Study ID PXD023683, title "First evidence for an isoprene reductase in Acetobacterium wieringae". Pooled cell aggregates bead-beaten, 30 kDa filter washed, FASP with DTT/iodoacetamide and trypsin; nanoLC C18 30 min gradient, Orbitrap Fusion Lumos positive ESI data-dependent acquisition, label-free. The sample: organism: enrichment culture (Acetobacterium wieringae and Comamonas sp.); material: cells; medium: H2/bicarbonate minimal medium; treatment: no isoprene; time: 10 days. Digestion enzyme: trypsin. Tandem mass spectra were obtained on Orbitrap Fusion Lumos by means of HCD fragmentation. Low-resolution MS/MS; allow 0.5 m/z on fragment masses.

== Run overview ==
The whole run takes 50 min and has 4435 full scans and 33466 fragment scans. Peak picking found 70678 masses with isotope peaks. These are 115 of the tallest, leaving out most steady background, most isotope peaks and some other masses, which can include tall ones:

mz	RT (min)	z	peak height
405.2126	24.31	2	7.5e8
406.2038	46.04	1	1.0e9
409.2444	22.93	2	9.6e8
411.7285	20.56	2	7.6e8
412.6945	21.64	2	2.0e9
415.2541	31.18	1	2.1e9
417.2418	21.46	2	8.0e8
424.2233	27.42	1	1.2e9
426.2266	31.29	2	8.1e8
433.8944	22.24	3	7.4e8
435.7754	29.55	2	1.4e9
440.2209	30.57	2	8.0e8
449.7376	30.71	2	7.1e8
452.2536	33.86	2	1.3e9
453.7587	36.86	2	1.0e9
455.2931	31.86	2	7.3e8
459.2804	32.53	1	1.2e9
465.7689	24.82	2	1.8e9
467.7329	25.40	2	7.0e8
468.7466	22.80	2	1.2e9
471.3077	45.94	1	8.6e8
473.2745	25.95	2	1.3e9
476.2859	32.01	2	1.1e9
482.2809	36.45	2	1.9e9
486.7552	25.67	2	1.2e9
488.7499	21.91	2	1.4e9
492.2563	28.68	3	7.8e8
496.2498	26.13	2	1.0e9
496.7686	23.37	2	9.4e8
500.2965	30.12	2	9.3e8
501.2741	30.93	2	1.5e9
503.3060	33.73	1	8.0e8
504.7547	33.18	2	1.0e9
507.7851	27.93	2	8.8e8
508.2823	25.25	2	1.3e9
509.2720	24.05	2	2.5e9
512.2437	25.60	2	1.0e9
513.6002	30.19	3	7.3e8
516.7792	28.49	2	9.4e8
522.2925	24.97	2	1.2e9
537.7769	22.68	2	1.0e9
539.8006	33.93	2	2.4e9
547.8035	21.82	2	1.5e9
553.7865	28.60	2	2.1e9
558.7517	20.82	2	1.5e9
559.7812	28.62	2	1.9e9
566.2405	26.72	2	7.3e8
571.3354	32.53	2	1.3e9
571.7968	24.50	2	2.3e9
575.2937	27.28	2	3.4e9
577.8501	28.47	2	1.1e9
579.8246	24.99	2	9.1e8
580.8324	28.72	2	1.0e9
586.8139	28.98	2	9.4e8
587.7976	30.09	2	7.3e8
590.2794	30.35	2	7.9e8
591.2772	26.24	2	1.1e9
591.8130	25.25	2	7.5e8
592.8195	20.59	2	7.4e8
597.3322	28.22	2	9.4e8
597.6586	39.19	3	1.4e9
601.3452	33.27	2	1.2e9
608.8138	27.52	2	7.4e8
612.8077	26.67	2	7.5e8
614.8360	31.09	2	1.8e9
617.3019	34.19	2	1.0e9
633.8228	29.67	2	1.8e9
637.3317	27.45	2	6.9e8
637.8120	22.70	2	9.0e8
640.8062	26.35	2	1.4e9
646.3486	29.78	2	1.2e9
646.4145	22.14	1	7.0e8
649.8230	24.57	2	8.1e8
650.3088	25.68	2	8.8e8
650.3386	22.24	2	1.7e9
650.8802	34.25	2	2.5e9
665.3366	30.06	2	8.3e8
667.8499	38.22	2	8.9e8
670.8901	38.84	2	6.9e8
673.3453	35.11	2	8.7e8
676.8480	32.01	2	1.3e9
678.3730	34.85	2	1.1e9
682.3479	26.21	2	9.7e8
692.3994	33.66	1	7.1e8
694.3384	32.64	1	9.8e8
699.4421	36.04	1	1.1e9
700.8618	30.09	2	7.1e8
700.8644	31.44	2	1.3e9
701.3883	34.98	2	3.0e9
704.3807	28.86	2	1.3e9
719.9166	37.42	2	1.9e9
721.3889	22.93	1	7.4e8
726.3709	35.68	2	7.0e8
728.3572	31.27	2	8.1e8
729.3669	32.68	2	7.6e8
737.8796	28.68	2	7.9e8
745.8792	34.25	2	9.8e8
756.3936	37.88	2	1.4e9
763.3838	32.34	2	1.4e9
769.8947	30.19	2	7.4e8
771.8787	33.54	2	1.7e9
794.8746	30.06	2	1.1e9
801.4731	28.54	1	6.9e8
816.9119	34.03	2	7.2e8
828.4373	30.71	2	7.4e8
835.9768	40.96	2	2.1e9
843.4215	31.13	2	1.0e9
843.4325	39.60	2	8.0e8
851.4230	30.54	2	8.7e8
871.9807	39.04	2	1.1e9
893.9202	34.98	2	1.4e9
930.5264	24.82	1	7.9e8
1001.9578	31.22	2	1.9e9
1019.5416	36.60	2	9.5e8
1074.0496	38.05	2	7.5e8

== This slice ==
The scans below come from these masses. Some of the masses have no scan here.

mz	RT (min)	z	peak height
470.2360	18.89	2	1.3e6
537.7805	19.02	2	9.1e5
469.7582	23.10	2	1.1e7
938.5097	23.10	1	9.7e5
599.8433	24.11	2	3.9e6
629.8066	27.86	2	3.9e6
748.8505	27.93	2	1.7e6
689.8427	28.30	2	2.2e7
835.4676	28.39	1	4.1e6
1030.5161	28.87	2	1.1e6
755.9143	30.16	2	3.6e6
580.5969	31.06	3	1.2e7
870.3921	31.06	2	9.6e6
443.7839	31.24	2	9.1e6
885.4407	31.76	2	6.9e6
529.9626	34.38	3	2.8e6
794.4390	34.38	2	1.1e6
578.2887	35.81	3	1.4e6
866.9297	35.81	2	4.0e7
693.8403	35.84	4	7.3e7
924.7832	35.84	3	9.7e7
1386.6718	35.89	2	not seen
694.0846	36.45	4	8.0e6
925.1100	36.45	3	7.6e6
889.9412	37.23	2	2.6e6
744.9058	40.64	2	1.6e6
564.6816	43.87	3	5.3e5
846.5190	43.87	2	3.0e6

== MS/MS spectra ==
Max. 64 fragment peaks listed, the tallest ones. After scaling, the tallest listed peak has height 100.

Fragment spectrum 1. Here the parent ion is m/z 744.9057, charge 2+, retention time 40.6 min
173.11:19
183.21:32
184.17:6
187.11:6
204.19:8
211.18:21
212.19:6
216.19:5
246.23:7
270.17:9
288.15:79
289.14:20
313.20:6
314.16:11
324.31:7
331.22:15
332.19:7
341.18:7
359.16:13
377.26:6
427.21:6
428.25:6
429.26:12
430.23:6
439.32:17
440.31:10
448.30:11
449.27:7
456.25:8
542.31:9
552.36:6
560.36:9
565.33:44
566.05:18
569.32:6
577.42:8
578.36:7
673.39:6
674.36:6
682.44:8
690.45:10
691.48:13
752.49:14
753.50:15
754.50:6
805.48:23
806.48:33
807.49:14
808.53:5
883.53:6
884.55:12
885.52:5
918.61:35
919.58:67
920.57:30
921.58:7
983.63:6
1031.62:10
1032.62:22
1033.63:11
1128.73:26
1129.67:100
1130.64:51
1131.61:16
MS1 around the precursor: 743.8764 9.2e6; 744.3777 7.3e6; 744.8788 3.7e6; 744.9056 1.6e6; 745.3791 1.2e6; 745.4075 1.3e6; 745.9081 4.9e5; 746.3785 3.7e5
Putative IDs: unidentified

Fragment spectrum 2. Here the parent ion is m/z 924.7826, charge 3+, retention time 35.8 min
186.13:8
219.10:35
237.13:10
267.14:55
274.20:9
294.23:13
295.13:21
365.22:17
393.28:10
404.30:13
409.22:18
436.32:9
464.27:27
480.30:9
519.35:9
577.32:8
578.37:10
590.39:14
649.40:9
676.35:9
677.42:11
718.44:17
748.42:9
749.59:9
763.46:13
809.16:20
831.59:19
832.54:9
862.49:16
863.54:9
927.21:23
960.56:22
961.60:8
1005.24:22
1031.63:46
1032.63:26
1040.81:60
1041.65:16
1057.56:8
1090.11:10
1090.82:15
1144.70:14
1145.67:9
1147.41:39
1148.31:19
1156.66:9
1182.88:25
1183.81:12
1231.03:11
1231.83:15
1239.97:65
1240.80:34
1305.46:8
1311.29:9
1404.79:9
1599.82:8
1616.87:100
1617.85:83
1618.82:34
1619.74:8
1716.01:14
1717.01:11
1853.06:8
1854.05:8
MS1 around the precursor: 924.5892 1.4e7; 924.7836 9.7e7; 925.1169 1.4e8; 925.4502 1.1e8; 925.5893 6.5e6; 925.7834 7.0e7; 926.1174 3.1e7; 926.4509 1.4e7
Putative IDs: {"YMNANVAGVHVPDEMIAELQADKEK": "99%"}
Explained peaks:
404.30 → y3
519.35 → y4
590.39 → y5
718.44 → y6
831.59 → y7
960.56 → y8
1031.63 → y9
1144.70 → y10
1404.79 → y12
1616.87 → y14
809.16 → y14^2
1716.01 → y15
1853.06 → y16
927.21 → y16^2
1005.24 → y18^2
1040.81 → y19^2
1090.11 → y20^2
1147.41 → y21^2
1182.88 → y22^2
1239.97 → y23^2
295.13 → b2
409.22 → b3
480.30 → b4
1057.56 → b10
1156.66 → b11
749.59 → b14^2
1599.82 → y14-17
577.32 → b5-17
862.49 → b16-18^2
267.14 → a2
832.54 → y7+i
961.60 → y8+i
1032.63 → y9+i
1145.67 → y10+i
1617.85 → y14+i
1717.01 → y15+i
1854.05 → y16+i

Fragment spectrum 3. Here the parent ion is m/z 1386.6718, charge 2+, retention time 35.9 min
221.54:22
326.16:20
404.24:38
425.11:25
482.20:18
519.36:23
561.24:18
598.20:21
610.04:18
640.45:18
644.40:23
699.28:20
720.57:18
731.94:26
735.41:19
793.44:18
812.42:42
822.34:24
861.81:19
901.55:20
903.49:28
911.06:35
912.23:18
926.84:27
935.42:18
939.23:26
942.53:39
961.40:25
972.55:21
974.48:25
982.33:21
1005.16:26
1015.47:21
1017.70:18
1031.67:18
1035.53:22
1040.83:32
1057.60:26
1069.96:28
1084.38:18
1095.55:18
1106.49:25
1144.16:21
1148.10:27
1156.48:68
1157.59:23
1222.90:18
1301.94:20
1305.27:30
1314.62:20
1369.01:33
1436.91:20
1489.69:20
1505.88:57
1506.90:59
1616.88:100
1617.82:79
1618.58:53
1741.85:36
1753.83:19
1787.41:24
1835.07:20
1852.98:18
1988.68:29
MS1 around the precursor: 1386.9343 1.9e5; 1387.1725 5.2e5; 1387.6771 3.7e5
The same neutral mass as scan 2, in a different charge state and at about the same time. Recurring here: that scan's b11, y3, y4, y9, y14, y16, y18^2 and y19^2.
Putative IDs: {"YMNANVAGVHVPDEMIAELQADKEK": "90%"}
Explained peaks:
404.24 → y3
519.36 → y4
1031.67 → y9
1616.88 → y14
1852.98 → y16
1005.16 → y18^2
1040.83 → y19^2
1305.27 → y24^2
1057.60 → b10
1156.48 → b11
1741.85 → b16
942.53 → y8-18
903.49 → b9-17
793.44 → a8
1157.59 → b11+i
1617.82 → y14+i

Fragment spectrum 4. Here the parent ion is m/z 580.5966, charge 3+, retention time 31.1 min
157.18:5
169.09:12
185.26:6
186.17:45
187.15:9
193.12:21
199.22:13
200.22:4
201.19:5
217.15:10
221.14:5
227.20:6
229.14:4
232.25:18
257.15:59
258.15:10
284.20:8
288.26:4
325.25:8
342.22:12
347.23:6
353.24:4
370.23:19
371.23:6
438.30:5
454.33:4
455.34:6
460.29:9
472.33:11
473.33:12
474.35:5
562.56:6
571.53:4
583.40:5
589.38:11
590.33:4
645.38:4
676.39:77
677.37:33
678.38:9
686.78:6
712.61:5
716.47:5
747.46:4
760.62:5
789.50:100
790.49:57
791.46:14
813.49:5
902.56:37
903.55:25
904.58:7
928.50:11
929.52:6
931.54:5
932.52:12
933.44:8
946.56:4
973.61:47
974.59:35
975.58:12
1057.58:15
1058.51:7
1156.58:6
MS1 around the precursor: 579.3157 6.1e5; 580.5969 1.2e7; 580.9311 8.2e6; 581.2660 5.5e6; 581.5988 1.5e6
Putative IDs: {"GYFSEVEDTEEAVHK": "90%"}
Explained peaks:
284.20 → y2
454.33 → y4
583.40 → y5
813.49 → y7
928.50 → y8
1057.58 → y9
1156.58 → y10
686.78 → y12^2
760.62 → y13^2
221.14 → b2
342.22 → b6^2
193.12 → a2
929.52 → y8+i
1058.51 → y9+i

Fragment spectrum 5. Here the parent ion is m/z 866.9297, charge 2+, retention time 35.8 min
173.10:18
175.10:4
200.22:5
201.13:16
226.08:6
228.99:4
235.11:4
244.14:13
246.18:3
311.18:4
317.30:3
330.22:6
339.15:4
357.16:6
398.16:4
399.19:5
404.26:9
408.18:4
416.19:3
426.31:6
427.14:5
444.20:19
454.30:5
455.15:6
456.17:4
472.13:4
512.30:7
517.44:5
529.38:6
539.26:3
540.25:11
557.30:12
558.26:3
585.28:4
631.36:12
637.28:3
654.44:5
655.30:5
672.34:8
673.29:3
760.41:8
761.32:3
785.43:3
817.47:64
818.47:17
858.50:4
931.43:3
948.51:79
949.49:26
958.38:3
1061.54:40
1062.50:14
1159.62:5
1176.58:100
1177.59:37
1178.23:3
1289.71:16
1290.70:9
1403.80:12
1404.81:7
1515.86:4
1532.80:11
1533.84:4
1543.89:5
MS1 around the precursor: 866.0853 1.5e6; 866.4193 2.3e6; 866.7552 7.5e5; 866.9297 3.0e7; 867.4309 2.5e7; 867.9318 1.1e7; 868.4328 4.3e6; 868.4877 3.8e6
Putative IDs: {"SIENIDIMGENISAAR": "99%"}
Explained peaks:
175.10 → y1
246.18 → y2
317.30 → y3
404.26 → y4
517.44 → y5
631.36 → y6
760.41 → y7
817.47 → y8
948.51 → y9
1061.54 → y10
1176.58 → y11
1289.71 → y12
1403.80 → y13
1532.80 → y14
201.13 → b2
330.22 → b3
444.20 → b4
557.30 → b5
672.34 → b6
785.43 → b7
931.43 → y9-17
1159.62 → y11-17
426.31 → b4-18
539.26 → b5-18
540.25 → b5-17
654.44 → b6-18
655.30 → b6-17
173.10 → a2
416.19 → a4
529.38 → a5
558.26 → b5+i
673.29 → b6+i
761.32 → y7+i
818.47 → y8+i
949.49 → y9+i
1062.50 → y10+i
1177.59 → y11+i
1290.70 → y12+i
1404.81 → y13+i
1533.84 → y14+i

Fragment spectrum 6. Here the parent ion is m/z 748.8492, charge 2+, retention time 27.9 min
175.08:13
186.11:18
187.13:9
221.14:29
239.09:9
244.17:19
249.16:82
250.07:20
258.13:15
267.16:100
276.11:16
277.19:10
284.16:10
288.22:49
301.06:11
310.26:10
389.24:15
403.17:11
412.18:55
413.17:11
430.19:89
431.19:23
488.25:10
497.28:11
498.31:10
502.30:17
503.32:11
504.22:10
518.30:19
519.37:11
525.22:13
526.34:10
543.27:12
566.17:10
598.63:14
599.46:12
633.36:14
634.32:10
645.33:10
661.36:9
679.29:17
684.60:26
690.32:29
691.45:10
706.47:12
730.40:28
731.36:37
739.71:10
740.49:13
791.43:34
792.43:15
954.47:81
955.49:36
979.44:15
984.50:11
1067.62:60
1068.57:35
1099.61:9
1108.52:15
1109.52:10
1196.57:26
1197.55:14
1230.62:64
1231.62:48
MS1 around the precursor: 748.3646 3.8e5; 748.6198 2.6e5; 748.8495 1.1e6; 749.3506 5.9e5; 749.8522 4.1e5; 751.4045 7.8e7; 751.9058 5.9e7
Putative IDs: {"EHYIYTGDELEK": "99%"}
Explained peaks:
276.11 → y2
389.24 → y3
518.30 → y4
633.36 → y5
690.32 → y6
791.43 → y7
954.47 → y8
1067.62 → y9
1230.62 → y10
684.60 → y11^2
267.16 → b2
430.19 → b3
543.27 → b4
706.47 → b5
979.44 → b8
1108.52 → b9
258.13 → y2-18
249.16 → b2-18
412.18 → b3-18
525.22 → b4-18
239.09 → a2
413.17 → b3-18+i
431.19 → b3+i
691.45 → y6+i
792.43 → y7+i
955.49 → y8+i
1068.57 → y9+i
1109.52 → b9+i
1231.62 → y10+i

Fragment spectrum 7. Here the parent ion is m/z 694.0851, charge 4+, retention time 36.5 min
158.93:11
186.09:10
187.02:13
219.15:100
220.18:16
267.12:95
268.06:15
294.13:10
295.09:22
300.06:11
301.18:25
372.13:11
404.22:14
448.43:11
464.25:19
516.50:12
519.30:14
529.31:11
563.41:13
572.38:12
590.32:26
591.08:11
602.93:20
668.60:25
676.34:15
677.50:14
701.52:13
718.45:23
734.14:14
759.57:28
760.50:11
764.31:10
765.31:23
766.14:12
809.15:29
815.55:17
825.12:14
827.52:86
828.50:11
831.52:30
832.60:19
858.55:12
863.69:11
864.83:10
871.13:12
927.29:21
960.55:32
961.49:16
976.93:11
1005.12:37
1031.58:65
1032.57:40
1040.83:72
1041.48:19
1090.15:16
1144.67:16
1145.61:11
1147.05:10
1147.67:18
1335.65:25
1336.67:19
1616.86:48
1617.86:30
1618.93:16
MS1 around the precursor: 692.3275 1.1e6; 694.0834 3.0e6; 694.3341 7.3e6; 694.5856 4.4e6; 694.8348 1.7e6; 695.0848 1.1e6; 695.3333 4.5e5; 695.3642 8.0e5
Compared with scan 3, the neutral mass is about 0.98 Da heavier. Shared peaks include that scan's y3, y4, y9, y14, y18^2 and y19^2.
Putative IDs: {"YMN(deam)ANVAGVHVPDEMIAELQADKEK": "60%", "YMNAN(deam)VAGVHVPDEMIAELQADKEK": "30%"}
The site of the modification is ambiguous.
Explained peaks under the best match:
404.22 → y3
519.30 → y4
590.32 → y5
718.45 → y6
831.52 → y7
960.55 → y8
1031.58 → y9
516.50 → y9^2
1144.67 → y10
1616.86 → y14
809.15 → y14^2
858.55 → y15^2
927.29 → y16^2
976.93 → y17^2
1005.12 → y18^2
1040.83 → y19^2
1090.15 → y20^2
1147.05 → y21^2
295.09 → b2
815.55 → b15^2
572.38 → y5-18
464.25 → b4-17
1041.48 → b10-17
267.12 → a2
676.34 → b6-18 or b13-18^2
765.31 → b7 or y21^3
827.52 → y23^3 or b23-18^3
832.60 → y7+i
961.49 → y8+i
1032.57 → y9+i
1145.61 → y10+i
1617.86 → y14+i

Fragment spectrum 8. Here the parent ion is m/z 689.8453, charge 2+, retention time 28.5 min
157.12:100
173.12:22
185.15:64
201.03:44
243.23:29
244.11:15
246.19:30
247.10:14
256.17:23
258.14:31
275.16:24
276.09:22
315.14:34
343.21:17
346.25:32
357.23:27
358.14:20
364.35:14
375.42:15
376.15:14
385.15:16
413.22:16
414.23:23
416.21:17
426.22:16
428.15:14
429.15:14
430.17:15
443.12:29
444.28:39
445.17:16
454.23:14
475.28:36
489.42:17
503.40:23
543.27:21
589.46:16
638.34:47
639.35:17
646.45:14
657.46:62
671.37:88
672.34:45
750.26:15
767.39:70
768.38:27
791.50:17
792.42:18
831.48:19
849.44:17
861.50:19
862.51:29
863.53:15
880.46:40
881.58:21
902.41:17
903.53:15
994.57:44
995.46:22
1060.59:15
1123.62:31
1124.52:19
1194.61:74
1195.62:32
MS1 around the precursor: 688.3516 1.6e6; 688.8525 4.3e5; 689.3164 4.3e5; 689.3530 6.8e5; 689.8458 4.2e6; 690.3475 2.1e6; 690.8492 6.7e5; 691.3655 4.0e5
Putative IDs: {"AIAENIEYEAQK": "99%"}
Explained peaks:
275.16 → y2
346.25 → y3
475.28 → y4
638.34 → y5
767.39 → y6
880.46 → y7
994.57 → y8
1123.62 → y9
1194.61 → y10
185.15 → b2
256.17 → b3
385.15 → b4
258.14 → y2-17
157.12 → a2
357.23 → a4
639.35 → y5+i
768.38 → y6+i
881.58 → y7+i
995.46 → y8+i
1124.52 → y9+i
1195.62 → y10+i

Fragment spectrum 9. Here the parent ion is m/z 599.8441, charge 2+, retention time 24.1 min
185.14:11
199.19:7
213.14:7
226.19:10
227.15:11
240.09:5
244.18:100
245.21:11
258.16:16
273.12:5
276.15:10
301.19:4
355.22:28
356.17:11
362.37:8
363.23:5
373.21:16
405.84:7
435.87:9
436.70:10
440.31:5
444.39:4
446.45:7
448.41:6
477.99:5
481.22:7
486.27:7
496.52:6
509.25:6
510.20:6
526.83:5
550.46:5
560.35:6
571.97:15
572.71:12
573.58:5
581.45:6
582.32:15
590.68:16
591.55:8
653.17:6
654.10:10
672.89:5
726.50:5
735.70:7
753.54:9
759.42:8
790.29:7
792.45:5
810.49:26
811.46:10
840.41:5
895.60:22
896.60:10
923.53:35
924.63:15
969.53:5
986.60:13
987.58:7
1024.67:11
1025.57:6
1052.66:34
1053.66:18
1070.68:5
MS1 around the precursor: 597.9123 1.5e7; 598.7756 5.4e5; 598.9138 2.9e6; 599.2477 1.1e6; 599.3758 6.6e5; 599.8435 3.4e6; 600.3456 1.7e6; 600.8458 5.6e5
Putative IDs: {"VIARPSEGIEK": "99%"}
Explained peaks:
276.15 → y2
759.42 → y7
986.60 → y9
550.46 → y10^2
213.14 → b2
440.31 → b4
753.54 → b7
810.49 → b8
923.53 → b9
1052.66 → b10
258.16 → y2-18
969.53 → y9-17
792.45 → b8-18
185.14 → a2
895.60 → a9
590.68 → precursor-18^2
811.46 → b8+i
924.63 → b9+i
987.58 → y9+i
1053.66 → b10+i

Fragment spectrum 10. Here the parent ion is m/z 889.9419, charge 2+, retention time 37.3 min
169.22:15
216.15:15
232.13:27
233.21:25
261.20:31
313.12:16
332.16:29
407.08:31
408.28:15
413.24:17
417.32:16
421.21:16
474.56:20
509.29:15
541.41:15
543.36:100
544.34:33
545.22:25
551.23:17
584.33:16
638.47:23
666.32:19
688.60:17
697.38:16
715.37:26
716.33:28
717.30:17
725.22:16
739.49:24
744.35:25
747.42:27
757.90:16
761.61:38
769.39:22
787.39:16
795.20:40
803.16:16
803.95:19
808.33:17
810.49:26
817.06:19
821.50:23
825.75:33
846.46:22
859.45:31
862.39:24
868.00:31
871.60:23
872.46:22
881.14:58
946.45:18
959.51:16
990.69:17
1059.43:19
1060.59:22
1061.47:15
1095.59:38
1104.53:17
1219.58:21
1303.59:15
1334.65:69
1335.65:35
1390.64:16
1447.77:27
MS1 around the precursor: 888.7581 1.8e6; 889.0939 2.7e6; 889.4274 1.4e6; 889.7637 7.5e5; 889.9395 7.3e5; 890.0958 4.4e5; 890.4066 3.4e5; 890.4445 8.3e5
Putative IDs: {"FLAIDDNQDNLITMR": "99%"}
Explained peaks:
407.08 → y3
747.42 → y6
862.39 → y7
1104.53 → y9
1219.58 → y10
1334.65 → y11
1447.77 → y12
261.20 → b2
332.16 → b3
417.32 → a4
881.14 → precursor-18^2
1335.65 → y11+i

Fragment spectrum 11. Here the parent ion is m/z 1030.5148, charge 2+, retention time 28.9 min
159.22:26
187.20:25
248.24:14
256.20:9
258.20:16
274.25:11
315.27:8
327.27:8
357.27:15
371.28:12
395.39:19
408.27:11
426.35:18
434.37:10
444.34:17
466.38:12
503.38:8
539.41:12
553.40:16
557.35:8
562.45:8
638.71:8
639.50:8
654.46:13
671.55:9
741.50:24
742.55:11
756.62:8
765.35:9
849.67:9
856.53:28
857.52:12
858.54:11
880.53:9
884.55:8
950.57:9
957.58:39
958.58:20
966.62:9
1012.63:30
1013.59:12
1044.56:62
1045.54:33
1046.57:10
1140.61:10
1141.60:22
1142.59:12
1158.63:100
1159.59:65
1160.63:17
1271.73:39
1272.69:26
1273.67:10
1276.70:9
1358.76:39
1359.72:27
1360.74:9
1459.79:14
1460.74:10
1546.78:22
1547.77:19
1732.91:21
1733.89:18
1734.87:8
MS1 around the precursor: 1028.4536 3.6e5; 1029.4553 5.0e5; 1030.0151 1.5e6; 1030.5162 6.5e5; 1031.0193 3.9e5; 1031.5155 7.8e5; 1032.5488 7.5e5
Putative IDs: {"AQKSVSTSLNSTDSTSAFTK": "99%"}
Explained peaks:
248.24 → y2
395.39 → y3
466.38 → y4
553.40 → y5
654.46 → y6
741.50 → y7
856.53 → y8
957.58 → y9
1044.56 → y10
1158.63 → y11
1271.73 → y12
1358.76 → y13
1459.79 → y14
1546.78 → y15
1732.91 → y17
1140.61 → y11-18
1141.60 → y11-17
884.55 → b9-18
742.55 → y7+i
857.52 → y8+i
958.58 → y9+i
1045.54 → y10+i
1142.59 → y11-17+i
1159.59 → y11+i
1272.69 → y12+i
1359.72 → y13+i
1460.74 → y14+i
1547.77 → y15+i
1733.89 → y17+i

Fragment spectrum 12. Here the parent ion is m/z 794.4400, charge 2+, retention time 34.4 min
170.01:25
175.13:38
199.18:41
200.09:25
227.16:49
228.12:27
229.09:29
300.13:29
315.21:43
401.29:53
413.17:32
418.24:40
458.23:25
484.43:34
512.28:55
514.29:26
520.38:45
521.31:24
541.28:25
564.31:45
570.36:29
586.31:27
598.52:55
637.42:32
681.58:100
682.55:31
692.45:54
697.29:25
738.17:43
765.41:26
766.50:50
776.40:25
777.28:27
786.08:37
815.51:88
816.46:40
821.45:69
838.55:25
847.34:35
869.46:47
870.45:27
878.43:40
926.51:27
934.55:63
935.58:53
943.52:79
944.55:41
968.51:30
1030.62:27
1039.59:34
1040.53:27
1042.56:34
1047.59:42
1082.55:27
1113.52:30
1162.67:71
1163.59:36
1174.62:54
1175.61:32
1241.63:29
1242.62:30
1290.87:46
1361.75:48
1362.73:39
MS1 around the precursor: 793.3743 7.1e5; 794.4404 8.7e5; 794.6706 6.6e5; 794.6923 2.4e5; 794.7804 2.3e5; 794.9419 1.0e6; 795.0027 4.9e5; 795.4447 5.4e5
Putative IDs: {"LLAQDLLEKYPER": "99%"}
Explained peaks:
175.13 → y1
401.29 → y3
564.31 → y4
692.45 → y5
821.45 → y6
934.55 → y7
1047.59 → y8
1162.67 → y9
1290.87 → y10
1361.75 → y11
681.58 → y11^2
738.17 → y12^2
227.16 → b2
541.28 → b5
1030.62 → y8-17
199.18 → a2
1163.59 → y9+i
1362.73 → y11+i

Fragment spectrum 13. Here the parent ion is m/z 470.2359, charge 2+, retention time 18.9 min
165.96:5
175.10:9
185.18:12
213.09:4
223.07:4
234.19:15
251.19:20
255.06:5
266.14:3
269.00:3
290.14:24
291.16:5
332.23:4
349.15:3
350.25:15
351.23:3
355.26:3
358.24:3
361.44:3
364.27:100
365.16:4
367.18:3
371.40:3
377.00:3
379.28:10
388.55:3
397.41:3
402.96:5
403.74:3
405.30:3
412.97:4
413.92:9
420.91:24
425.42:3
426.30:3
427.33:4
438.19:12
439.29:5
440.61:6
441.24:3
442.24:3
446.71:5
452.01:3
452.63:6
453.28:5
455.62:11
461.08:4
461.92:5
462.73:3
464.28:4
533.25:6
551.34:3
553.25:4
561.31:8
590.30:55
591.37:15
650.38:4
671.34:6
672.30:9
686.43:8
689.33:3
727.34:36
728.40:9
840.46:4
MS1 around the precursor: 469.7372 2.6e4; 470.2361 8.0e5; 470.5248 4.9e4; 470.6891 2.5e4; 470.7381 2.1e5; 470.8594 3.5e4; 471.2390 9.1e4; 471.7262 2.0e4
Putative IDs: {"VLHGQDDR": "98%"}
Explained peaks:
175.10 → y1
290.14 → y2
405.30 → y3
533.25 → y4
590.30 → y5
727.34 → y6
364.27 → y6^2
840.46 → y7
420.91 → y7^2
213.09 → b2
350.25 → b3
650.38 → b6
332.23 → b3-18
185.18 → a2
379.28 → a4
351.23 → b3+i
591.37 → y5+i
728.40 → y6+i

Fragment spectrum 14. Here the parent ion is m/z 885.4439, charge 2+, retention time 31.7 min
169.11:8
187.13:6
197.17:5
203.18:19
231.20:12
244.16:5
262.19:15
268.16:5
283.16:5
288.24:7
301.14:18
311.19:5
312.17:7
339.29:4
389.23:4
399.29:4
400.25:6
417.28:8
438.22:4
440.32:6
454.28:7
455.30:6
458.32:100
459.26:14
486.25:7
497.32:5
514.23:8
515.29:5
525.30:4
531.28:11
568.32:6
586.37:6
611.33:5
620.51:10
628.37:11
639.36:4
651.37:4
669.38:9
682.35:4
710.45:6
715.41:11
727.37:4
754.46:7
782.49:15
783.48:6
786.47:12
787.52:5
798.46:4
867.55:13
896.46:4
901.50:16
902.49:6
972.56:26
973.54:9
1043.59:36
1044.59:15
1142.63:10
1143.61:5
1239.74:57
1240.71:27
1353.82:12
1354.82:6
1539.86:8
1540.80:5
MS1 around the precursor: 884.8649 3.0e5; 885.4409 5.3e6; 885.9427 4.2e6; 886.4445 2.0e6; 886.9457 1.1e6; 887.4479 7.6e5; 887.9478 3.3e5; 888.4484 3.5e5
Putative IDs: {"MVGENPVAADASGIPVDK": "99%"}
Explained peaks:
262.19 → y2
458.32 → y4
715.41 → y7
786.47 → y8
901.50 → y9
972.56 → y10
1043.59 → y11
1142.63 → y12
1239.74 → y13
620.51 → y13^2
1353.82 → y14
1539.86 → y16
231.20 → b2
288.24 → b3
417.28 → b4
531.28 → b5
727.37 → b7
798.46 → b8
244.16 → y2-18
440.32 → y4-18
399.29 → b4-18
400.25 → b4-17
514.23 → b5-17
710.45 → b7-17
203.18 → a2
389.23 → a4
628.37 → b6 or y6
459.26 → y4+i
787.52 → y8+i
902.49 → y9+i
973.54 → y10+i
1044.59 → y11+i
1143.61 → y12+i
1240.71 → y13+i
1354.82 → y14+i
1540.80 → y16+i

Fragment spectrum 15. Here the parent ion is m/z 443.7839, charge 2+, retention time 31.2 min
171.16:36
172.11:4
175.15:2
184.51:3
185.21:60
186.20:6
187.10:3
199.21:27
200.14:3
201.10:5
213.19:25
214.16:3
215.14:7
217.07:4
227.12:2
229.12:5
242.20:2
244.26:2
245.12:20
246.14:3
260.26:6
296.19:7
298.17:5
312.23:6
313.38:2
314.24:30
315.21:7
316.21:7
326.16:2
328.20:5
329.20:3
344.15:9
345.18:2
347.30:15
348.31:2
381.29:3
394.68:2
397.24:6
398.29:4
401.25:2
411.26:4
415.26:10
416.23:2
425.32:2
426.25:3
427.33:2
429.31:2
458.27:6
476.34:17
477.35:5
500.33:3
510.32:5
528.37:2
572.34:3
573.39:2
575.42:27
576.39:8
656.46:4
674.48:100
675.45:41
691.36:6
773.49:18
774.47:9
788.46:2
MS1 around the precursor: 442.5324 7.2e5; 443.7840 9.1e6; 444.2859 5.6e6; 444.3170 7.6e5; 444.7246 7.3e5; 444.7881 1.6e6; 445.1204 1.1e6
Putative IDs: {"LVVVESLK": "99%"}
Explained peaks:
260.26 → y2
347.30 → y3
476.34 → y4
575.42 → y5
674.48 → y6
773.49 → y7
213.19 → b2
312.23 → b3
411.26 → b4
242.20 → y2-18
458.27 → y4-18
656.46 → y6-18
185.21 → a2
477.35 → y4+i
576.39 → y5+i
675.45 → y6+i
774.47 → y7+i

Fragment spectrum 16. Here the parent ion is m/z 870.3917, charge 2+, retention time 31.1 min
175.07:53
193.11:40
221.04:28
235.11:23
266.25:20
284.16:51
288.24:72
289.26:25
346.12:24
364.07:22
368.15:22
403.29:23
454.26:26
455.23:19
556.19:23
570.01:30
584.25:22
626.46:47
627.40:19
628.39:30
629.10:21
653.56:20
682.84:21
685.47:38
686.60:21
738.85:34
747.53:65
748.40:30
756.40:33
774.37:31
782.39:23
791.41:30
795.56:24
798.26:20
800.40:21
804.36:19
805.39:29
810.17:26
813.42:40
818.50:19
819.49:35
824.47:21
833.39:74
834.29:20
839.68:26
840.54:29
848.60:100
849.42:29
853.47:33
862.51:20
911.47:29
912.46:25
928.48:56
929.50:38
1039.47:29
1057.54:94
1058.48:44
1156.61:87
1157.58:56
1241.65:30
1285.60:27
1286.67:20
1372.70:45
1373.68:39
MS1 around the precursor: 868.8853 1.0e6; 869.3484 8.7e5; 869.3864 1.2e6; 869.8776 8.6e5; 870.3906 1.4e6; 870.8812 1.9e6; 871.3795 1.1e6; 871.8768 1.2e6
Same neutral mass as scan 4, at another charge and at about the same time. Recurring here: scan 4's b2, y2, y4, y7, y8, y9 and y10.
Putative IDs: {"GYFSEVEDTEEAVHK": "99%"}
Explained peaks:
284.16 → y2
454.26 → y4
813.42 → y7
928.48 → y8
1057.54 → y9
1156.61 → y10
1285.60 → y11
1372.70 → y12
221.04 → b2
368.15 → b3
455.23 → b4
584.25 → b5
266.25 → y2-18
911.47 → y8-17
1039.47 → y9-18
193.11 → a2
929.50 → y8+i
1058.48 → y9+i
1286.67 → y11+i
1373.68 → y12+i

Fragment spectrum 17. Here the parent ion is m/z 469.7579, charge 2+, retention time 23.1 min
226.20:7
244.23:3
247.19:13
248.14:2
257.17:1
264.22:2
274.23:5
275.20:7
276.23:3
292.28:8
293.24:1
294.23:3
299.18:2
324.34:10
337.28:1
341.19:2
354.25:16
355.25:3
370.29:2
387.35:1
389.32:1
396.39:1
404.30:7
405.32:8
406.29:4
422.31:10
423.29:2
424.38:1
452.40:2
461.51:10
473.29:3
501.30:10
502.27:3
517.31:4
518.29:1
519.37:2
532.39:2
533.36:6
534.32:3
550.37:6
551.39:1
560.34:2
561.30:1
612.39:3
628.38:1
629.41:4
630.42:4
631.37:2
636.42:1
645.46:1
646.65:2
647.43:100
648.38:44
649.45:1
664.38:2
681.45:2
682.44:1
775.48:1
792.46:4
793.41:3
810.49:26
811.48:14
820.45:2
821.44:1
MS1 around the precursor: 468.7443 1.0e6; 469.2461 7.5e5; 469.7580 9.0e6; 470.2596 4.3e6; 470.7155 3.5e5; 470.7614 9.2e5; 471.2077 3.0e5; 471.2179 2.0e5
Putative IDs: {"KYPQQFK": "99%"}
Explained peaks:
294.23 → y2
422.31 → y3
550.37 → y4
647.43 → y5
324.34 → y5^2
810.49 → y6
292.28 → b2
517.31 → b4
792.46 → b6
404.30 → y3-18
405.32 → y3-17
532.39 → y4-18
533.36 → y4-17
629.41 → y5-18
630.42 → y5-17
274.23 → b2-18
275.20 → b2-17
423.29 → y3+i
518.29 → b4+i
534.32 → y4-17+i
551.39 → y4+i
631.37 → y5-17+i
648.38 → y5+i
811.48 → y6+i

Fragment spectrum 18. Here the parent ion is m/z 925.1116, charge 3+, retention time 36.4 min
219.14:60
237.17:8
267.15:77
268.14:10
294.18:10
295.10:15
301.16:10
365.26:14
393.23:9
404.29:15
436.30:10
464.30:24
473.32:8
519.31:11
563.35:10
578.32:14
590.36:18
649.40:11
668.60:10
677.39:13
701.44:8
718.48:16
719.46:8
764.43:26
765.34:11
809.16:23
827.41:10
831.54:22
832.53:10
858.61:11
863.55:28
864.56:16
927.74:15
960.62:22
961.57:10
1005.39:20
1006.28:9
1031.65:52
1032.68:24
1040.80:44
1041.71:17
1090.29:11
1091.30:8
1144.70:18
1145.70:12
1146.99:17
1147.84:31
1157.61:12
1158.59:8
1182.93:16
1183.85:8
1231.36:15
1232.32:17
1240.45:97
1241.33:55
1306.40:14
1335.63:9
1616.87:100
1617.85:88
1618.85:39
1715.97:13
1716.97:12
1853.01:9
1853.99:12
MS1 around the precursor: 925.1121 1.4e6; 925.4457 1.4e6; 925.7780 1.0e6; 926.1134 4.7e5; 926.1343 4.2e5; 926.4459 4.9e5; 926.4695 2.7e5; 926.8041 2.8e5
Against scan 3, this peptide measures about 0.98 Da heavier. Shared peaks include scan 3's y3, y4, y9, y14, y16, y18^2 and y19^2.
Putative IDs: {"YMN(deam)ANVAGVHVPDEMIAELQADKEK": "80%", "YMNAN(deam)VAGVHVPDEMIAELQADKEK": "15%"}
The site of the modification is ambiguous.
Explained peaks under the best match:
404.29 → y3
519.31 → y4
590.36 → y5
718.48 → y6
831.54 → y7
960.62 → y8
1031.65 → y9
1144.70 → y10
1616.87 → y14
809.16 → y14^2
1715.97 → y15
858.61 → y15^2
1853.01 → y16
1005.39 → y18^2
1040.80 → y19^2
1090.29 → y20^2
1146.99 → y21^2
1182.93 → y22^2
1240.45 → y23^2
827.41 → y23^3
295.10 → b2
1157.61 → b11
701.44 → y6-17
1231.36 → y23-18^2
393.23 → b3-17
464.30 → b4-17
578.32 → b5-17
677.39 → b6-17
267.15 → a2
719.46 → y6+i
832.53 → y7+i
961.57 → y8+i
1032.68 → y9+i
1145.70 → y10+i
1158.59 → b11+i
1617.85 → y14+i
1716.97 → y15+i
1853.99 → y16+i

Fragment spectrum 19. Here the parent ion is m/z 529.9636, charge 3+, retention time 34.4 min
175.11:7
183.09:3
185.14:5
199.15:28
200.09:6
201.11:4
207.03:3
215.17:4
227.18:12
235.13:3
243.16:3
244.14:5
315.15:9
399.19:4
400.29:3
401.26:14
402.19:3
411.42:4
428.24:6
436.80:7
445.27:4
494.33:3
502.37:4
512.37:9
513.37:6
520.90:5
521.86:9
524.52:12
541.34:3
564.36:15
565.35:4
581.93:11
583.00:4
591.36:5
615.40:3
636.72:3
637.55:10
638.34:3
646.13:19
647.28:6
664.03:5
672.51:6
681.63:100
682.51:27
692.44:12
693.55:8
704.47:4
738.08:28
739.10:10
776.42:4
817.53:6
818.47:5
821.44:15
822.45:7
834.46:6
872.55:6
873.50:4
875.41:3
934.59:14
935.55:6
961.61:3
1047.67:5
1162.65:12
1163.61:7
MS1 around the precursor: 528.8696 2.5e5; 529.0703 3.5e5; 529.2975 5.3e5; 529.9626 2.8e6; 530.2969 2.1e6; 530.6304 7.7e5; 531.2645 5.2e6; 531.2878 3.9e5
Same neutral mass as scan 12, at another charge and at about the same time. The peaks in common include that scan's y4, y5, y6, y7, y8, y9, y11^2 and y12^2.
Putative IDs: {"LLAQDLLEKYPER": "99%"}
Explained peaks:
175.11 → y1
401.26 → y3
564.36 → y4
692.44 → y5
821.44 → y6
411.42 → y6^2
934.59 → y7
1047.67 → y8
524.52 → y8^2
1162.65 → y9
581.93 → y9^2
646.13 → y10^2
681.63 → y11^2
738.08 → y12^2
227.18 → b2
541.34 → b5
199.15 → a2
565.35 → y4+i
822.45 → y6+i
935.55 → y7+i
1163.61 → y9+i

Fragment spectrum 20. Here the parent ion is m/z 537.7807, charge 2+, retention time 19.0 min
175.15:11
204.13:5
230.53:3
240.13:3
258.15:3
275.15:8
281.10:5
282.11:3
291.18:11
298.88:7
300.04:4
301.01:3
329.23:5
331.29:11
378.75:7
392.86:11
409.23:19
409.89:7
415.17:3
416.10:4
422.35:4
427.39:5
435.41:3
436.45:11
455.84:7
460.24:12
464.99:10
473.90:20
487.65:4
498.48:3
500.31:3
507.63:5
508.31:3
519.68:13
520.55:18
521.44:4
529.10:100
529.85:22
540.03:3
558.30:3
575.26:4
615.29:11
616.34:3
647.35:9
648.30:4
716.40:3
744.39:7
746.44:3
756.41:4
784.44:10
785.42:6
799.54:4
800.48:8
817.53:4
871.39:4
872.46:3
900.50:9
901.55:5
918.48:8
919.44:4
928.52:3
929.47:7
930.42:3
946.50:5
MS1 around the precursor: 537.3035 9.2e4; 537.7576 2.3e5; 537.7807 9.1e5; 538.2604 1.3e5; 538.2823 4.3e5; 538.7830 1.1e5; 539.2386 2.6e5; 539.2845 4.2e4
Putative IDs: {"KELEDERR": "90%"}
Explained peaks:
175.15 → y1
331.29 → y2
460.24 → y3
575.26 → y4
817.53 → y6
409.23 → y6^2
946.50 → y7
473.90 → y7^2
258.15 → b2
500.31 → b4
615.29 → b5
744.39 → b6
900.50 → b7
558.30 → y4-17
799.54 → y6-18
800.48 → y6-17
928.52 → y7-18
929.47 → y7-17
464.99 → y7-18^2
240.13 → b2-18
716.40 → a6
529.10 → precursor-18^2
616.34 → b5+i
901.55 → b7+i
930.42 → y7-17+i

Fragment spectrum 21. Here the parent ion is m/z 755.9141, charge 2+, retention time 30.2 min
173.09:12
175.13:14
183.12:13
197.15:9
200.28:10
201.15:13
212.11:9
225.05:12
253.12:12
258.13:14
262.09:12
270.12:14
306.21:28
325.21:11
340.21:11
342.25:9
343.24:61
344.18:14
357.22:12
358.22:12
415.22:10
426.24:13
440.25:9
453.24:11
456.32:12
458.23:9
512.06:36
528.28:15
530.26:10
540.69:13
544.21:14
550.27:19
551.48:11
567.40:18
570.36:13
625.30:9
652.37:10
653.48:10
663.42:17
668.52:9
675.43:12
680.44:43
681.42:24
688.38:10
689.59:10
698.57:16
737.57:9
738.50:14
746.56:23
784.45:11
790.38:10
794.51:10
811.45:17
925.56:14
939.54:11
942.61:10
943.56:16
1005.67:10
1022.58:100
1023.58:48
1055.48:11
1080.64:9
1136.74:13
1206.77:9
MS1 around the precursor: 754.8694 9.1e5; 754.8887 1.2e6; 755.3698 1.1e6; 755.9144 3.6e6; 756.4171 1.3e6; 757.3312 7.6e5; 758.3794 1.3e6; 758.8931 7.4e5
Putative IDs: {"LSSSNPNLQNIPVK": "99%"}
Explained peaks:
343.24 → y3
456.32 → y4
570.36 → y5
698.57 → y6
811.45 → y7
925.56 → y8
1022.58 → y9
512.06 → y9^2
1136.74 → y10
201.15 → b2
1055.48 → b10
325.21 → y3-18
680.44 → y6-18
794.51 → y7-17
183.12 → b2-18
270.12 → b3-18
357.22 → b4-18
173.09 → a2
1023.58 → y9+i

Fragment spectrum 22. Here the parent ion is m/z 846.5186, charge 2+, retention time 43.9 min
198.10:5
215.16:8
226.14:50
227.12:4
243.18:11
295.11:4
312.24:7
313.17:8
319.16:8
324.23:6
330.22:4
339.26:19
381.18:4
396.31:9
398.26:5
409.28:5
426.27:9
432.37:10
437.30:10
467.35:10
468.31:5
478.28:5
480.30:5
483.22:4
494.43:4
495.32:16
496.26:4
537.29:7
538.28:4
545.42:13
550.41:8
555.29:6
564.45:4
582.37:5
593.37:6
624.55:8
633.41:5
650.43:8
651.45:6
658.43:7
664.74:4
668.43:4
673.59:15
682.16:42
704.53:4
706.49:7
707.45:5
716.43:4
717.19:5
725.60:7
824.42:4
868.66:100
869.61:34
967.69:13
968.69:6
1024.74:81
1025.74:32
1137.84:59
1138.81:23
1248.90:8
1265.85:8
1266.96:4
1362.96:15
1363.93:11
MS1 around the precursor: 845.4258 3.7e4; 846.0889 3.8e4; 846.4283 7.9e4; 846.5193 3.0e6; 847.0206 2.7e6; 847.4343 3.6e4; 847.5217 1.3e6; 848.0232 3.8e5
Putative IDs: {"ELSPQLGVPIILLTAK": "99%"}
Explained peaks:
319.16 → y3
432.37 → y4
545.42 → y5
658.43 → y6
868.66 → y8
967.69 → y9
1024.74 → y10
1137.84 → y11
1265.85 → y12
633.41 → y12^2
1362.96 → y13
682.16 → y13^2
243.18 → b2
330.22 → b3
555.29 → b5
668.43 → b6
824.42 → b8
1248.90 → y12-17
312.24 → b3-18
313.17 → b3-17
409.28 → b4-18
537.29 → b5-18
650.43 → b6-18
215.16 → a2
869.61 → y8+i
968.69 → y9+i
1025.74 → y10+i
1138.81 → y11+i
1266.96 → y12+i
1363.93 → y13+i

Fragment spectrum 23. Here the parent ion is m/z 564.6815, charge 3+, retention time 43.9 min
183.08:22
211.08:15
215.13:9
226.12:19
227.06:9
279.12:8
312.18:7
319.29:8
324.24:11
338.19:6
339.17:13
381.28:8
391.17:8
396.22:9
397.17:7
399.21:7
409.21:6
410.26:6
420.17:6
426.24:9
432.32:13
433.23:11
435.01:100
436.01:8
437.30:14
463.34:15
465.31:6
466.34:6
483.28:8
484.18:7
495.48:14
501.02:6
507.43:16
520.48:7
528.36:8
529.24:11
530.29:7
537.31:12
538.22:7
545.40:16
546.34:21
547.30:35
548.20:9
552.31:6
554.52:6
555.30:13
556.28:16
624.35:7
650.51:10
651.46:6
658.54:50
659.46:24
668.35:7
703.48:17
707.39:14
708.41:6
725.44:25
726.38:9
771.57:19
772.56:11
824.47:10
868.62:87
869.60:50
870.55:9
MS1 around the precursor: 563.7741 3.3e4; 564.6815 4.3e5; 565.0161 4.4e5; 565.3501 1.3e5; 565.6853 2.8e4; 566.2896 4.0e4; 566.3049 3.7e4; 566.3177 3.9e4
The same neutral mass as scan 22, at another charge and at about the same time. Shared peaks include scan 22's b5, b6, b8, y3, y4, y5, y6 and y8.
Putative IDs: {"ELSPQLGVPIILLTAK": "99%"}
Explained peaks:
319.29 → y3
432.32 → y4
545.40 → y5
658.54 → y6
771.57 → y7
868.62 → y8
435.01 → y8^2
555.30 → b5
668.35 → b6
824.47 → b8
528.36 → y5-17
312.18 → b3-18
409.21 → b4-18
537.31 → b5-18
707.39 → b7-18
215.13 → a2
399.21 → a4
725.44 → b7 or y14^2
659.46 → y6+i
772.56 → y7+i
869.60 → y8+i

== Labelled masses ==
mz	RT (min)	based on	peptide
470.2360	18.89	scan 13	VLHGQDDR
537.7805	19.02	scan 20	KELEDERR
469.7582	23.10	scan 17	KYPQQFK
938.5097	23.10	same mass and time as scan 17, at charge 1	KYPQQFK
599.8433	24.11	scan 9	VIARPSEGIEK
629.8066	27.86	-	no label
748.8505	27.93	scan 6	EHYIYTGDELEK
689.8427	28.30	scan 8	AIAENIEYEAQK
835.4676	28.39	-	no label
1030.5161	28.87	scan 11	AQKSVSTSLNSTDSTSAFTK
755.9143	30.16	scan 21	LSSSNPNLQNIPVK
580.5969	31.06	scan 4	GYFSEVEDTEEAVHK
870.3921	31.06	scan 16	GYFSEVEDTEEAVHK
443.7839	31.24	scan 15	LVVVESLK
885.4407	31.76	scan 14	MVGENPVAADASGIPVDK
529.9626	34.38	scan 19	LLAQDLLEKYPER
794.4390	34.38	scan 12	LLAQDLLEKYPER
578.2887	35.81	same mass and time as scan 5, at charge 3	SIENIDIMGENISAAR
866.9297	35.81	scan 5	SIENIDIMGENISAAR
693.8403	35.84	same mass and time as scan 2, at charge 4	YMNANVAGVHVPDEMIAELQADKEK
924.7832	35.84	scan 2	YMNANVAGVHVPDEMIAELQADKEK
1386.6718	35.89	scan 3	YMNANVAGVHVPDEMIAELQADKEK
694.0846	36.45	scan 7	YMN(deam)ANVAGVHVPDEMIAELQADKEK (site uncertain)
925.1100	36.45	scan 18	YMN(deam)ANVAGVHVPDEMIAELQADKEK (site uncertain)
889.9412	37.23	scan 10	FLAIDDNQDNLITMR
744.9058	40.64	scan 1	no label
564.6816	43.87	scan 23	ELSPQLGVPIILLTAK
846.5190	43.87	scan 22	ELSPQLGVPIILLTAK